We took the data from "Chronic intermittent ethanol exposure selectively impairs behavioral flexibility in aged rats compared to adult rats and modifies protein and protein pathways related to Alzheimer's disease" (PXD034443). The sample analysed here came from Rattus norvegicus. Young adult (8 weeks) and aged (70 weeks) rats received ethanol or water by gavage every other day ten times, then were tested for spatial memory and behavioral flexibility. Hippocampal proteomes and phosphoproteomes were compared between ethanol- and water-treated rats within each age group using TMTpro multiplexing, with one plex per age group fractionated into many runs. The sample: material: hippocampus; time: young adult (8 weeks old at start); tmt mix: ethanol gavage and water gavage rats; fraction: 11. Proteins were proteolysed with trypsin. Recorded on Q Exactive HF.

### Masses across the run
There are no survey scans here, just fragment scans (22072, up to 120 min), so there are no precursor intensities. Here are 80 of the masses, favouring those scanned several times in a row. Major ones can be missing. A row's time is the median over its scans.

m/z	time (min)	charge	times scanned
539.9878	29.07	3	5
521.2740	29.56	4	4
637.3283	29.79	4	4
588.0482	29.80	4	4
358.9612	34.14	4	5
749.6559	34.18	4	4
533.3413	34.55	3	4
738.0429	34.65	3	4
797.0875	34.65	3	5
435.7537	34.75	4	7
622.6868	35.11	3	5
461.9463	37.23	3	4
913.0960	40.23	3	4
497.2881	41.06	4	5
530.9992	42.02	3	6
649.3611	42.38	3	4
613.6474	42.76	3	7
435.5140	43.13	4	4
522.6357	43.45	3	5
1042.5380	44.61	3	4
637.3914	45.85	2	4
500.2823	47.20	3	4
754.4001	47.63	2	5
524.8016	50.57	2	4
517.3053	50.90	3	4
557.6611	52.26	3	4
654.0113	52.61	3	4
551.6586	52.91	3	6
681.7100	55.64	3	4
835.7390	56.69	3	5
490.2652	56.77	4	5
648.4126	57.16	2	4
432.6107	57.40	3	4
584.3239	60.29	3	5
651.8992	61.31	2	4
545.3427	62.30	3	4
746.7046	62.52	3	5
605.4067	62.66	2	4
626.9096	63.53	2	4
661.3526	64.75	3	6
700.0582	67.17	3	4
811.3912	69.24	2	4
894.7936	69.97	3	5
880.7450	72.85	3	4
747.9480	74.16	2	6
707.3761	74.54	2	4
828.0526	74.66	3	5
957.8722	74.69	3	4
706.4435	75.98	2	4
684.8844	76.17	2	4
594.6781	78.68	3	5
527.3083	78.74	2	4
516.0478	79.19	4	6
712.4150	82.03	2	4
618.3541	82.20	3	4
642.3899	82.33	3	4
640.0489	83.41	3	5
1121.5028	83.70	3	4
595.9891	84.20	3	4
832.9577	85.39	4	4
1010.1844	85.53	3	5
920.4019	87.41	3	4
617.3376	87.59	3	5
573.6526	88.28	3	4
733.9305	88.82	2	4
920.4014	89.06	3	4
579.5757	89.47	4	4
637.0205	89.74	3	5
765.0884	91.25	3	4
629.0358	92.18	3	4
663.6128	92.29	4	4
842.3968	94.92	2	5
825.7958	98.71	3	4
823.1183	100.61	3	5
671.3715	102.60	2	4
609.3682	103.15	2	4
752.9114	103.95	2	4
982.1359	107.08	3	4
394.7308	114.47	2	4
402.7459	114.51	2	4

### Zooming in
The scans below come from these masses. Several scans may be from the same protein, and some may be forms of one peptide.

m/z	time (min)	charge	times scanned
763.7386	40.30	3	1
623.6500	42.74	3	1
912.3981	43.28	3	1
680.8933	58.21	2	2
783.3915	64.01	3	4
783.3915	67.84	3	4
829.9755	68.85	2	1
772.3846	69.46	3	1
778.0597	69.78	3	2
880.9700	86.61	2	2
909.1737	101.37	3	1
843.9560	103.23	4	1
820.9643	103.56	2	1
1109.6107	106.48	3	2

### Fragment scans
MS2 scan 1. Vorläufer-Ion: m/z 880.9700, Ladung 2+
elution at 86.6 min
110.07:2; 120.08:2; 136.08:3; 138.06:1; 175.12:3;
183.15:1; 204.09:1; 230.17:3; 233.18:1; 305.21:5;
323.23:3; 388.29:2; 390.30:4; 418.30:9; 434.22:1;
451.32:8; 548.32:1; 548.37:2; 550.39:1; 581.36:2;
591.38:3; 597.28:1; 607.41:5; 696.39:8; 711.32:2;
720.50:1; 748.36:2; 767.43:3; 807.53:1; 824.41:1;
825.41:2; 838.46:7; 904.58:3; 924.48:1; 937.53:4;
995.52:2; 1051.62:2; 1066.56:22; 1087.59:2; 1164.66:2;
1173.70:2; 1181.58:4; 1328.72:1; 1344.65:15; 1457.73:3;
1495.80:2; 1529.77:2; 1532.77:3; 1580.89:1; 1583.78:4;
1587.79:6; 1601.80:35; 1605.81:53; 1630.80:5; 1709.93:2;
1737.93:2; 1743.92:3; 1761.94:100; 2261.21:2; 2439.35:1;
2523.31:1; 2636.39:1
Peaks accounted for:
y1 175.12
y4 434.22
y5 597.28
y6 711.32
y7 824.41
b1 418.30
b2 581.36
b3 696.39
b4 767.43
b5 838.46
b6 937.53
b8 1164.66
a1 390.30
imm. Y 136.08
cleaved tag 305.21
Possible peptides:
1. [TMTpro]-IYDAAVLNYMAGR (90%)

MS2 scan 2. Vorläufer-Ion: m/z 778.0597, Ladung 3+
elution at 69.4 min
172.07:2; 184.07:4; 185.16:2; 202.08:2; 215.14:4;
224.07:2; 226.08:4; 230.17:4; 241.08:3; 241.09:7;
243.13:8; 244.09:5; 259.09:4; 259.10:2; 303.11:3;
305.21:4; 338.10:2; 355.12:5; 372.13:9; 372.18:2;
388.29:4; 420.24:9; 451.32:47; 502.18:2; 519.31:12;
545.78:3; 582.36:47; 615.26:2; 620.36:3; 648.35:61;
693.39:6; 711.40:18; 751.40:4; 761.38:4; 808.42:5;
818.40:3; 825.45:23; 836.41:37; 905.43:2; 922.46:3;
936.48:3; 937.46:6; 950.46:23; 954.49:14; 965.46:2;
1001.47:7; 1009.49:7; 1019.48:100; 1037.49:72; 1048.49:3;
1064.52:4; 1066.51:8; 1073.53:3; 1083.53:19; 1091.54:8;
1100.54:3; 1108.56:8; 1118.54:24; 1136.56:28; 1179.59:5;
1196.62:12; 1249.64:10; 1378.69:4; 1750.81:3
Peaks accounted for:
y1 451.32
y2 582.36
y3 711.40
y4 825.45
y5 954.49
y6 1083.53
y7 1196.62
b1 420.24
b2 519.31
b3 648.35
b5 836.41
b6 950.46
b7 1037.49
b8 1136.56
b9 1249.64
b10 1378.69
b13 1750.81
y3-H2O 693.39
y4-NH3 808.42
y5-H2O 936.48
y5-NH3 937.46
y6-NH3 1066.51
y7-NH3 1179.59
b4-H2O 761.38
b5-H2O 818.40
b7-H2O 1019.48
b8-H2O 1118.54
a3 620.36
a6 922.46
a7 1009.49
a8 1108.56
internal GN 172.07
internal NS-H2O 184.07
internal NS 202.08
internal IE-CO 215.14
internal EN-H2O 226.08
internal EE-H2O 241.08
internal GNS-H2O 241.09
internal IE 243.13
internal EN 244.09
internal EE 259.09
internal GNS 259.10
internal MGN 303.11
internal IEE 372.18
internal EENE 502.18
cleaved tag 305.21
Possible peptides:
1. [TMTpro]-DVEMGNSVIEENEMK[TMTpro] (99%)

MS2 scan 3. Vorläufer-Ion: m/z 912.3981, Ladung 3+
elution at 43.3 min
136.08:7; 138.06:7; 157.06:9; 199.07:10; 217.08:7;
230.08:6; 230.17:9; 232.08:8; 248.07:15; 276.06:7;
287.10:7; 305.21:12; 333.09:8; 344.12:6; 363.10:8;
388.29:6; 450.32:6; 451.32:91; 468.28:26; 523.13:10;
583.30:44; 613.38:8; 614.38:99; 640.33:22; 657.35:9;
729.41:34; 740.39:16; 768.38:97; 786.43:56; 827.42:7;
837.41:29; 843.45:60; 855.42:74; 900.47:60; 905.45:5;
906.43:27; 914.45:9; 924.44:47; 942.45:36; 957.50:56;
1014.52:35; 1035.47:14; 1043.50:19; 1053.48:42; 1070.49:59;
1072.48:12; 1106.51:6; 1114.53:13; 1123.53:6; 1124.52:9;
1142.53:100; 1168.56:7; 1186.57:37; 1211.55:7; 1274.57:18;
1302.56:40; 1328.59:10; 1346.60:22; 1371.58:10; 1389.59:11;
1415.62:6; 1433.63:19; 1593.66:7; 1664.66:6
Peaks accounted for:
y1 451.32
y2 614.38
y3 729.41
y4 786.43
y5 843.45
y6 900.47
y7 957.50
y8 1014.52
y10 1186.57
y11 1346.60
y12 1433.63
y13 1593.66
b1 468.28
b2 583.30
b3 640.33
b4 768.38
b5 855.42
b6 942.45
b8 1142.53
b9 1302.56
b10 1389.59
b12 1664.66
y10-H2O 1168.56
y11-H2O 1328.59
y12-H2O 1415.62
b5-H2O 837.41
b6-H2O 924.44
b7-H2O 1053.48
b8-H2O 1124.52
b10-H2O 1371.58
a4 740.39
a5 827.42
a6 914.45
a8 1114.53
a9 1274.57
internal SE-H2O 199.07
internal SE 217.08
internal DGG 230.08
internal AC[Carbamidomethyl] 232.08
internal C[Carbamidomethyl]S 248.07
internal C[Carbamidomethyl]D 276.06
internal DGGG 287.10
internal C[Carbamidomethyl]DG 333.09
internal SC[Carbamidomethyl]D 363.10
internal C[Carbamidomethyl]SC[Carbamidomethyl]D 523.13
imm. Y 136.08
cleaved tag 305.21
Possible peptides:
1. [TMTpro]-YDGQSSEAC[Carbamidomethyl]SC[Carbamidomethyl]DGGGGGGDYK[TMTpro] (99%)

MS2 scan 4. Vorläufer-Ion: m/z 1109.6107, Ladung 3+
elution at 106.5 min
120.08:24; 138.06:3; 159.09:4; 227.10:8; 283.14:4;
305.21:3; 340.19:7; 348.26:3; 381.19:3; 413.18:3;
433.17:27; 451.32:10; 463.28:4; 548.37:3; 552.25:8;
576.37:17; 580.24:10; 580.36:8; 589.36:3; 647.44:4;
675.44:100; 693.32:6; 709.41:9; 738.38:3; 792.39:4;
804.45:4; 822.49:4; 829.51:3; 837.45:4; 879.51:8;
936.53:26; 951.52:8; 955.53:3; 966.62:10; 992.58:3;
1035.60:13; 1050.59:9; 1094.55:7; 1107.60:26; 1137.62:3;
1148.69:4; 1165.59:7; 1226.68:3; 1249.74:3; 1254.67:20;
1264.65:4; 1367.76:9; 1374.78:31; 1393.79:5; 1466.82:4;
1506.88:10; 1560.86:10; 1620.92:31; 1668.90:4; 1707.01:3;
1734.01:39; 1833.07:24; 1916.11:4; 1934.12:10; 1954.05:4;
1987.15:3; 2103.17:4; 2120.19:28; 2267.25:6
Peaks accounted for:
y1 451.32
y2 580.36
y3 709.41
y4 822.49
y5 879.51
y6 936.53
y7 1035.60
y8 1148.69
y10 1374.78
y11 1560.86
y23³⁺ 955.53
b2 463.28
b3 576.37
b4 675.44
b6 829.51
b7 992.58
b8 1107.60
b9 1254.67
b10 1367.76
b11 1466.82
a3 548.37
a4 647.44
a9 1226.68
internal PE 227.10
internal PEI 340.19
internal WPE 413.18
internal PGYD 433.17
internal PGYDF 580.24
internal PGYDFL 693.32
imm. F 120.08
imm. W 159.09
cleaved tag 305.21
Possible peptides:
1. [TMTpro]-GTIVPGYDFLVNSVWPEIVGGLEEK[TMTpro] (99%)

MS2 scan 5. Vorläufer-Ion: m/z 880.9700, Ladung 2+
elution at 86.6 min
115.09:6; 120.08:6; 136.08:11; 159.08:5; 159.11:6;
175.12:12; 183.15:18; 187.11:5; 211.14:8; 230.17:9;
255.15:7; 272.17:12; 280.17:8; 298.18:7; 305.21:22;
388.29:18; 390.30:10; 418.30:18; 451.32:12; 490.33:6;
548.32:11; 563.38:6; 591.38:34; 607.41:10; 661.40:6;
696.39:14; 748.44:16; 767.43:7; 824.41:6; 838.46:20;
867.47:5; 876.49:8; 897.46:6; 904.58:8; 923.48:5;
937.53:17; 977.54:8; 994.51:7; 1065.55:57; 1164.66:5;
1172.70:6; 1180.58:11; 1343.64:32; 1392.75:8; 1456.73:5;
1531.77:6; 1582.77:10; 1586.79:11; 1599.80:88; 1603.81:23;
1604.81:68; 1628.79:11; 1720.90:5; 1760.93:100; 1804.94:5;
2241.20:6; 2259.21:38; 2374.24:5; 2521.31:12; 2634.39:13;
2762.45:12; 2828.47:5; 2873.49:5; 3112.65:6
The same precursor as scan 1 and at about the same time. Recurring here: that scan's b1, b3, b4, b5, b6, b8, y1 and y7.
Peaks accounted for:
y1 175.12
y7 824.41
y8 923.48
y9 994.51
y10 1065.55
y11 1180.58
y12 1343.64
b1 418.30
b3 696.39
b4 767.43
b5 838.46
b6 937.53
b8 1164.66
a1 390.30
parent 1760.93
imm. Y 136.08
cleaved tag 305.21
Possible peptides:
1. [TMTpro]-IYDAAVLNYMAGR (99%)

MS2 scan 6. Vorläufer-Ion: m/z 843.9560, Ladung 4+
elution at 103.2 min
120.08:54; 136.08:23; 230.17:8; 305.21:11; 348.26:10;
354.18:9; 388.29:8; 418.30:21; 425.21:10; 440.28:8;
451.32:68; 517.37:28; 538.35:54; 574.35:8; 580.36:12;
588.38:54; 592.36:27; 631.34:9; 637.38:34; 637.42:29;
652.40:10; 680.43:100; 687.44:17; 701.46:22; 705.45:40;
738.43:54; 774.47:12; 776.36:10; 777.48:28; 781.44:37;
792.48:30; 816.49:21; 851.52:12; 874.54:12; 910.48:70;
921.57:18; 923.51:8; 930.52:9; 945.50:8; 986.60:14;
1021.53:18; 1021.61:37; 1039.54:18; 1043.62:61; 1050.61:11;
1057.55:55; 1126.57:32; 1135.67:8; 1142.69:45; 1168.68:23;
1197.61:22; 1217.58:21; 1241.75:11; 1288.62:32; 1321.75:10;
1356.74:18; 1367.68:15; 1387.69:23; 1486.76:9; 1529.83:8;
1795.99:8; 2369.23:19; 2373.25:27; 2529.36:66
Peaks accounted for:
y1 451.32
y2 538.35
y3 637.42
y6 921.57
y8 1135.67
y9 1321.75
y13 1795.99
b3 592.36
b4 705.45
b5 792.48
b7 1039.54
b11 1367.68
b3-H2O 574.35
b4-H2O 687.44
b5-H2O 774.47
b7-H2O 1021.53
internal PTLYWD 776.36
imm. Y 136.08
cleaved tag 305.21
Possible peptides:
1. [TMTpro]-SVTISC[Carbamidomethyl]SVGGDPLPTLYWDVGNLVSK[TMTpro] (90%)

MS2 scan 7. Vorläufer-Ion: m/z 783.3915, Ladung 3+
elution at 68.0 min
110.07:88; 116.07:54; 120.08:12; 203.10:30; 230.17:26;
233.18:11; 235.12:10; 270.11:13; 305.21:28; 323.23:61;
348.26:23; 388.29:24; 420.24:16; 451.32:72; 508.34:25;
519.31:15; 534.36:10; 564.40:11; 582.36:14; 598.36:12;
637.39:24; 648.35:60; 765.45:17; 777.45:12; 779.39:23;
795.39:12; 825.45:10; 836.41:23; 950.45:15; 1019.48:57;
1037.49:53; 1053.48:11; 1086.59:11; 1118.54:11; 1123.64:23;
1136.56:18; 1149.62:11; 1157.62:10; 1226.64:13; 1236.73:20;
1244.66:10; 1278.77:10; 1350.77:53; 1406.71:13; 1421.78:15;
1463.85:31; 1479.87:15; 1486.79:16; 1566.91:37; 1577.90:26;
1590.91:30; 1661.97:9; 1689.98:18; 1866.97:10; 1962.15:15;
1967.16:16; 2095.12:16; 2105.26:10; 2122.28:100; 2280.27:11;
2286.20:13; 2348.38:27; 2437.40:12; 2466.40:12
Against scan 2, the neutral mass is about 16.00 Da heavier. Recurring here: scan 2's b1, b2, b3, b5, b6, b7, b8 and y1. Moved by the same mass: scan 2's y2 to 598.36.
Peaks accounted for:
y1 451.32
y2 598.36
b1 420.24
b2 519.31
b3 648.35
b4 779.39
b5 836.41
b6 950.45
b7 1037.49
b8 1136.56
y2-CH4SO 534.36
y4-CH4SO 777.45
b7-H2O 1019.48
b8-H2O 1118.54
cleaved tag 305.21
Possible peptides:
1. [TMTpro]-DVEMGNSVIEENEM[Oxidation]K[TMTpro] (99%)
Further peaks fit a co-eluting peptide: [TMTpro]-VSHVSTGGGASLELLEGK[TMTpro], charge 3, m/z 783.78; its peaks: y2 508.34, y3 637.39, b9 1086.59, b10 1157.62, b11 1244.66, b13 1486.79

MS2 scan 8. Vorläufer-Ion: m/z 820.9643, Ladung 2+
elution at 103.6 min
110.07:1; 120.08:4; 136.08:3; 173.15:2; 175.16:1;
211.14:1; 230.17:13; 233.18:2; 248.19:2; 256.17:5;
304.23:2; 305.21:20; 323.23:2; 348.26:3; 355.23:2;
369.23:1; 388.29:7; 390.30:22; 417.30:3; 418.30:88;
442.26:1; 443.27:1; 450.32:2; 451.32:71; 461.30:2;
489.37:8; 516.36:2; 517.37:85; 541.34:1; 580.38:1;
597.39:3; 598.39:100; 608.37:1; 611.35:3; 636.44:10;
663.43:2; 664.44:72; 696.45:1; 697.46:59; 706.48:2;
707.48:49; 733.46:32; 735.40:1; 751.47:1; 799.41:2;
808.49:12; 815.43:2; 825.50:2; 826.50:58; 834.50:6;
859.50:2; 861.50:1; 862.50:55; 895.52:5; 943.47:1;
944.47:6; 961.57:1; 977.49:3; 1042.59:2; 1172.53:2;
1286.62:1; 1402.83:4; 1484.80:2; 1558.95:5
Peaks accounted for:
y1 451.32
y2 598.39
y3 697.46
y4 826.50
y5 977.49
b1 418.30
b2 517.37
b3 664.44
b4 815.43
b5 944.47
y2-H2O 580.38
y4-H2O 808.49
a1 390.30
a2 489.37
a3 636.44
imm. F 120.08
cleaved tag 305.21
Possible peptides:
1. [TMTpro]-LVFC[Trioxidation]EVFK[TMTpro] (90%)

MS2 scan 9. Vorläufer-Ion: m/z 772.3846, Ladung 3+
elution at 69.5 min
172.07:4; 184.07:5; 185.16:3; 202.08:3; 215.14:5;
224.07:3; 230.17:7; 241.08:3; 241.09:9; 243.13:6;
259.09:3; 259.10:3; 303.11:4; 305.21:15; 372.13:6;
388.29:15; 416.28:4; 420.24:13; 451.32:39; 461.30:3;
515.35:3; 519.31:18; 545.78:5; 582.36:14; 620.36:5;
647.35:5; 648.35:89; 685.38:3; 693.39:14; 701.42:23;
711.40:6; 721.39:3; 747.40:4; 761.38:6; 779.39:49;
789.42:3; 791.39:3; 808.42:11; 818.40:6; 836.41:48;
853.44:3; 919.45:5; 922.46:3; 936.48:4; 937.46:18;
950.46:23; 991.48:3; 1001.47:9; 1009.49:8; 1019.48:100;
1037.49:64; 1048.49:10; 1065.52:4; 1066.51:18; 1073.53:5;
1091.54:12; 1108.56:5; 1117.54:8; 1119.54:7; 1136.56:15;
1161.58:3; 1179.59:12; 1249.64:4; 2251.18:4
Compared with scan 2, the neutral mass is about 17.03 Da lighter. Shared peaks include that scan's b5, b6, b7, b8, b9, y1, y2 and y3. Shifted by that mass: that scan's y4 to 808.42, y5 to 937.46, y6 to 1066.51, y7 to 1179.59.
Peaks accounted for:
y1 451.32
y2 582.36
y3 711.40
y4 808.42
y5 937.46
y6 1066.51
y7 1179.59
b1 420.24
b2 519.31
b3 648.35
b4 779.39
b5 836.41
b6 950.46
b7 1037.49
b8 1136.56
b9 1249.64
y3-H2O 693.39
y4-NH3 791.39
y5-H2O 919.45
y6-H2O 1048.49
y7-H2O 1161.58
b4-H2O 761.38
b5-H2O 818.40
b7-H2O 1019.48
b8-NH3 1119.54
a3 620.36
a6 922.46
a7 1009.49
a8 1108.56
internal GN 172.07
internal NS-H2O 184.07
internal NS 202.08
internal IE-CO 215.14
internal EE-H2O 241.08
internal GNS-H2O 241.09
internal IE 243.13
internal EE 259.09
internal GNS 259.10
internal MGN 303.11
cleaved tag 305.21
Possible peptides:
1. [TMTpro]-DVEMGNSVIEEN[Ammonia-loss]EMK[TMTpro] (75%)

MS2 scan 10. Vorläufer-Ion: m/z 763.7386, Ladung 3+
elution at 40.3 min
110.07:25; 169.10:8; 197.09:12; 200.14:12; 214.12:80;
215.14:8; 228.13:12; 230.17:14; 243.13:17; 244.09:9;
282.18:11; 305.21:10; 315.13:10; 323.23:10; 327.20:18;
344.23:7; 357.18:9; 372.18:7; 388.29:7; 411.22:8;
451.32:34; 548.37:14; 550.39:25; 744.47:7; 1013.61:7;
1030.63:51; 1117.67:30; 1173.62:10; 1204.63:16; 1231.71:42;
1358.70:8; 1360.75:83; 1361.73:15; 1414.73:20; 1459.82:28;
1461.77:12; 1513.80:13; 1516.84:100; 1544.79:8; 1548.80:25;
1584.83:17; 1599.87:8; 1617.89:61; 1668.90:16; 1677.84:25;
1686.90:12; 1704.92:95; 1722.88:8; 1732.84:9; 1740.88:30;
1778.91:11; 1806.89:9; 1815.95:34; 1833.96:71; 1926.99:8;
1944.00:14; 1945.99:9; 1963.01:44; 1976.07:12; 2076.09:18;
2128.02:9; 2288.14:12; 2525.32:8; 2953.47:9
Peaks accounted for:
y1 451.32
y2 548.37
y7 1030.63
y8 1117.67
y9 1231.71
y10 1360.75
y11 1459.82
y12 1516.84
y13 1617.89
y14 1704.92
y15 1833.96
y16 1963.01
y17 2076.09
b2 214.12
b3 327.20
y3-NH3²⁺ 344.23
y7-NH3 1013.61
y13-H2O 1599.87
y14-H2O 1686.90
y15-H2O 1815.95
y16-NH3 1945.99
b2-NH3 197.09
internal NL-CO 200.14
internal LE-CO 215.14
internal NL 228.13
internal LE 243.13
internal EN 244.09
internal NLE 357.18
internal LEE 372.18
cleaved tag 305.21
Possible peptides:
1. VNLEESTGVENSPTGARPK[TMTpro] (99%)

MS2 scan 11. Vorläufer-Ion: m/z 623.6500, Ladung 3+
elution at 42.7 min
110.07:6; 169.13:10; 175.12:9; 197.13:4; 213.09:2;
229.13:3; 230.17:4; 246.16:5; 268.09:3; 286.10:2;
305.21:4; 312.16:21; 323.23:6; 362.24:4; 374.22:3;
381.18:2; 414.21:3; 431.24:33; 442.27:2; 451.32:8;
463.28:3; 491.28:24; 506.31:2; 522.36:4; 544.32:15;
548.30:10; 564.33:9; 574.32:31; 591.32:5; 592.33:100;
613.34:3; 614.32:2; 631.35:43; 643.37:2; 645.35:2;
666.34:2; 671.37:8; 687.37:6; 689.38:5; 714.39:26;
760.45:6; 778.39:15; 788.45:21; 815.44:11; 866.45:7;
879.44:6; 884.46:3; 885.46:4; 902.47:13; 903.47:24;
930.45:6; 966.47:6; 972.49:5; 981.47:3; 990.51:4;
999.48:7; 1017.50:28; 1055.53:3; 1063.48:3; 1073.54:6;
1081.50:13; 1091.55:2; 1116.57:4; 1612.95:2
Peaks accounted for:
y1 175.12
y2 246.16
y3 374.22
y4 431.24
y5 544.32
y6 631.35
y7 778.39
y8 879.44
y9 966.47
y10 1081.50
b1 362.24
b2 491.28
b3 592.33
b4 689.38
b5 788.45
b6 903.47
b7 990.51
b8 1091.55
y2-NH3 229.13
y4-NH3 414.21
y6-H2O 613.34
y6-NH3 614.32
y7-CH4SO 714.39
y8-CH4SO 815.44
y9-CH4SO 902.47
y10-CH4SO 1017.50
y10-H2O 1063.48
y11-CH4SO 1116.57
b3-H2O 574.32
b4-H2O 671.37
b6-H2O 885.46
b7-H2O 972.49
b8-H2O 1073.54
a2 463.28
a3 564.33
a5 760.45
internal PV-CO 169.13
internal PV 197.13
internal PVN[Deamidated] 312.16
cleaved tag 305.21
Possible peptides:
1. [TMTpro]-GETPVN[Deamidated]STM[Oxidation]SIGQAR (99%)

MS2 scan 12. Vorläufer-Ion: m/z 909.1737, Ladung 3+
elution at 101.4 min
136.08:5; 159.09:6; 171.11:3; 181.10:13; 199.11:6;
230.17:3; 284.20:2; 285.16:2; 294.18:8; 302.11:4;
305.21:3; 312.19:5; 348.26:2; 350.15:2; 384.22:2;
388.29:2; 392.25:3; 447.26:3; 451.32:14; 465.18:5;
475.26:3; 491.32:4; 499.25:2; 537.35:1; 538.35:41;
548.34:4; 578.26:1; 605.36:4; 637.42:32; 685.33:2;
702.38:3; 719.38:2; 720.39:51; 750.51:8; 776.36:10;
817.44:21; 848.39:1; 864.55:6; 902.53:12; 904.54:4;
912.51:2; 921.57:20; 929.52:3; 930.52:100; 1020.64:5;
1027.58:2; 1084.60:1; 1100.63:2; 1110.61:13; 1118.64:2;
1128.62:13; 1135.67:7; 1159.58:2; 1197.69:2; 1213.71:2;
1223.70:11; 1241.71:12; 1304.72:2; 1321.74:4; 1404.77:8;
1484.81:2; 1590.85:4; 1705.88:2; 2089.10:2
Compared with scan 6, the neutral mass is about 647.30 Da lighter. Recurring here: scan 6's y1, y2, y3, y6, y8 and y9. Shifted by that mass: that scan's b7 to 392.25 (b1 here), b11 to 720.39 (b5 here).
Peaks accounted for:
y1 451.32
y2 538.35
y3 637.42
y4 750.51
y5 864.55
y6 921.57
y7 1020.64
y8 1135.67
y9 1321.74
y10 1484.81
b1 392.25
b2 491.32
b3 548.34
b4 605.36
b5 720.39
b6 817.44
b7 930.52
b8 1027.58
b9 1128.62
b10 1241.71
b11 1404.77
b12 1590.85
b13 1705.88
b17 2089.10
y6-NH3 904.54
y8-NH3 1118.64
y9-NH3 1304.72
b5-H2O 702.38
b7-H2O 912.51
b9-H2O 1110.61
b10-H2O 1223.70
a7 902.53
a9 1100.63
a10 1213.71
internal PT-CO 171.11
internal PT-H2O 181.10
internal PT 199.11
internal GNL 285.16
internal LPT-H2O 294.18
internal WD 302.11
internal LPT 312.19
internal YW 350.15
internal VGNL 384.22
internal YWD 465.18
internal PTLY 475.26
internal LYWD 578.26
internal PTLYWD 776.36
imm. Y 136.08
imm. W 159.09
cleaved tag 305.21
Possible peptides:
1. [TMTpro]-SVGGDPLPTLYWDVGNLVSK[TMTpro] (99%)

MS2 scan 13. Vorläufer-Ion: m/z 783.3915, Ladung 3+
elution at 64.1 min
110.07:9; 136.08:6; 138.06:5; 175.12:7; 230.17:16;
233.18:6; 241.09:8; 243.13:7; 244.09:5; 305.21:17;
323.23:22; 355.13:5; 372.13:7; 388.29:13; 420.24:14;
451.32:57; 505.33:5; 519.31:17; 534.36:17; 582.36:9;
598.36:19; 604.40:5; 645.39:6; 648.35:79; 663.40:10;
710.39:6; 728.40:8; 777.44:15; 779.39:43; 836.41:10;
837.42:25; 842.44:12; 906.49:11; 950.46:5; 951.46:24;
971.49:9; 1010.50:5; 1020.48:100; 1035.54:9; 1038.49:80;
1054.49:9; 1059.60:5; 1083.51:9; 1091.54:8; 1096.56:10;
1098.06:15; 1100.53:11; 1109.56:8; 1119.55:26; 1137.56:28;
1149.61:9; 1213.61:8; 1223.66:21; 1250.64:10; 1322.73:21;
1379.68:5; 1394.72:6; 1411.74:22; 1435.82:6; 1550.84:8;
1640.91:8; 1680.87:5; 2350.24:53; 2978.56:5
Same precursor as scan 7, but 4 min earlier. Recurring here: that scan's b1, b2, b3, b4, b5, b6, y1 and y2.
Peaks accounted for:
y1 451.32
y2 598.36
b1 420.24
b2 519.31
b3 648.35
b4 779.39
b5 836.41
b6 950.46
y2-CH4SO 534.36
y3-CH4SO 663.40
y4-CH4SO 777.44
y5-CH4SO 906.49
y6-CH4SO 1035.54
cleaved tag 305.21
Possible peptides:
1. [TMTpro]-DVEMGNSVIEENEM[Oxidation]K[TMTpro] (99%)

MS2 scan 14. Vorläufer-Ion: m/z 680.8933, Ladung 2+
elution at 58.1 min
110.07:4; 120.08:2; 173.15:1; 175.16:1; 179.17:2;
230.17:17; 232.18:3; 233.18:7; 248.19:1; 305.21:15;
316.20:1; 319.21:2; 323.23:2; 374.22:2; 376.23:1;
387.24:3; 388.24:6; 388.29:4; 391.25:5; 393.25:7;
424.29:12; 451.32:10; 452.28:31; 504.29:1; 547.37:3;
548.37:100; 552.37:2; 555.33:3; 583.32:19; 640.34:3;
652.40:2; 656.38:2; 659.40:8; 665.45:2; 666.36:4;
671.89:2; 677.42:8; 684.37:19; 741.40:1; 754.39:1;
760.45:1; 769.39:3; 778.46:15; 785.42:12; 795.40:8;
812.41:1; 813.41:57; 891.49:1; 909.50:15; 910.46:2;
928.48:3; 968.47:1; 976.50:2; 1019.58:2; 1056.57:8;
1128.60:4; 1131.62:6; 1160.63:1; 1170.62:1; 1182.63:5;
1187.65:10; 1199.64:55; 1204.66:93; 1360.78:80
Peaks accounted for: no ion series assigned
Possible peptides: none found

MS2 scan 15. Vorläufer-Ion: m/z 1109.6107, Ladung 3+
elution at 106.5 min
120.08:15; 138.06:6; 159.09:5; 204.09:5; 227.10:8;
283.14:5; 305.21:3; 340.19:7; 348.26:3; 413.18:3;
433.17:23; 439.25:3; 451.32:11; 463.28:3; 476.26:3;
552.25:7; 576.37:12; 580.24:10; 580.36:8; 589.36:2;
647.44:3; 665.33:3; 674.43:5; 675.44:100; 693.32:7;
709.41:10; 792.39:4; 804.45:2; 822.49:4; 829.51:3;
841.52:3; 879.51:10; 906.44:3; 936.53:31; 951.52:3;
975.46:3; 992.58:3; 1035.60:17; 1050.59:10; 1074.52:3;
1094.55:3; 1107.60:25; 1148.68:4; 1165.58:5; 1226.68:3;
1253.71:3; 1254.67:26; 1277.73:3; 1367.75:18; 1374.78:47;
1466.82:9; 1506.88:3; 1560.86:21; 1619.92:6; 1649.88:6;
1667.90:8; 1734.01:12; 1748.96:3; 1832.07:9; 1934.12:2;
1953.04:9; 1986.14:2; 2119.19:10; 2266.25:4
Same precursor as scan 4 and at about the same time. Shared peaks include that scan's y3, y4, y5, y6, y7, y8, y10 and y11.
Peaks accounted for:
y1 451.32
y2 580.36
y3 709.41
y4 822.49
y5 879.51
y6 936.53
y7 1035.60
y8 1148.68
y9 1277.73
y10 1374.78
y11 1560.86
b2 463.28
b3 576.37
b4 675.44
b6 829.51
b7 992.58
b8 1107.60
b9 1254.67
b10 1367.75
b11 1466.82
b13 1667.90
b15 1953.04
b13-H2O 1649.88
b14-H2O 1748.96
a4 647.44
a9 1226.68
internal PE 227.10
internal PEI 340.19
internal WPE 413.18
internal PGYD 433.17
internal PEIV 439.25
internal PGYDF 580.24
internal PGYDFL 693.32
imm. F 120.08
imm. W 159.09
cleaved tag 305.21
Possible peptides:
1. [TMTpro]-GTIVPGYDFLVNSVWPEIVGGLEEK[TMTpro] (99%)

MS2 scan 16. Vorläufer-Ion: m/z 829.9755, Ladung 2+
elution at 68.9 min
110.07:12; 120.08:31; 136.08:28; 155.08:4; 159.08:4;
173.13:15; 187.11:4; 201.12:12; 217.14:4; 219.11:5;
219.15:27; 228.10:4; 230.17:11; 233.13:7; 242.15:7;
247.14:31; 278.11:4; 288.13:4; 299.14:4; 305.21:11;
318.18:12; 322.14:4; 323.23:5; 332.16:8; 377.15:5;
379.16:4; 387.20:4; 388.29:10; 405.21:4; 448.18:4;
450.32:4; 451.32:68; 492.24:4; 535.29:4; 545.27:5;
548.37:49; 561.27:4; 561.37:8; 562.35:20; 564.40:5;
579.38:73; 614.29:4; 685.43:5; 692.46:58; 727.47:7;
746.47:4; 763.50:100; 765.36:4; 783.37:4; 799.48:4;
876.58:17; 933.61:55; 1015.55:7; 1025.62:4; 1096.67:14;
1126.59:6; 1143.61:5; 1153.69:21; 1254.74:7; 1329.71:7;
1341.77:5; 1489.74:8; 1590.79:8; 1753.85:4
Peaks accounted for:
y1 451.32
y2 579.38
y3 692.46
y4 763.50
y5 876.58
y6 933.61
y7 1096.67
y8 1153.69
y9 1254.74
y10 1341.77
b2 247.14
b3 318.18
b4 405.21
b8 783.37
y2-H2O 561.37
y2-NH3 562.35
y4-NH3 746.47
b4-H2O 387.20
b6-H2O 545.27
b8-H2O 765.36
a2 219.15
internal AS 159.08
internal FA 219.11
internal IQ 242.15
internal GYG 278.11
internal TGY 322.14
internal TGYG 379.16
imm. F 120.08
imm. Y 136.08
cleaved tag 305.21
Possible peptides:
1. VFASTGYGIAIQK[TMTpro] (99%)

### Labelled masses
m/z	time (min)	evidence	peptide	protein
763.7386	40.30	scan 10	VNLEESTGVENSPTGARPK[TMTpro]	Scfd1
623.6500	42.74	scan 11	[TMTpro]-GETPVN[Deamidated]STM[Oxidation]SIGQAR	Gng3
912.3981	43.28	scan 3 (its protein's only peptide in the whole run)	[TMTpro]-YDGQSSEAC[Carbamidomethyl]SC[Carbamidomethyl]DGGGGGGDYK[TMTpro]	Sulf2 (rests on one peptide)
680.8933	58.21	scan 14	no label	-
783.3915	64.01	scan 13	[TMTpro]-DVEMGNSVIEENEM[Oxidation]K[TMTpro]	Slc1a3
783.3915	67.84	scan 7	[TMTpro]-DVEMGNSVIEENEM[Oxidation]K[TMTpro]	Slc1a3
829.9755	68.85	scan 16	VFASTGYGIAIQK[TMTpro]	Grin2b
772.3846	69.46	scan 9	[TMTpro]-DVEMGNSVIEEN[Ammonia-loss]EMK[TMTpro] (uncertain)	Slc1a3, if the peptide is right
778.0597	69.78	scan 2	[TMTpro]-DVEMGNSVIEENEMK[TMTpro]	Slc1a3
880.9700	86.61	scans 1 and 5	[TMTpro]-IYDAAVLNYMAGR	Grin2b
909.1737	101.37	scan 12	[TMTpro]-SVGGDPLPTLYWDVGNLVSK[TMTpro]	Ntrk2
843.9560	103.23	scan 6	[TMTpro]-SVTISC[Carbamidomethyl]SVGGDPLPTLYWDVGNLVSK[TMTpro]	Ntrk2
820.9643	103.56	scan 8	[TMTpro]-LVFC[Trioxidation]EVFK[TMTpro]	Glul
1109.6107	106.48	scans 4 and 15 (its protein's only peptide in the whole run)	[TMTpro]-GTIVPGYDFLVNSVWPEIVGGLEEK[TMTpro]	Cog2 (rests on one peptide)

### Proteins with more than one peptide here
- Scans 1, 5 and 16: 2 peptides of Glutamate receptor ionotropic, NMDA 2B (Grin2b, Q00960). These scans cover residues 730-742 and 756-768 of its 1482 residues.
- Scans 6 and 12: 2 peptides of BDNF/NT-3 growth factors receptor (Ntrk2, Q63604). These scans cover residues 213-238 of its 821 residues.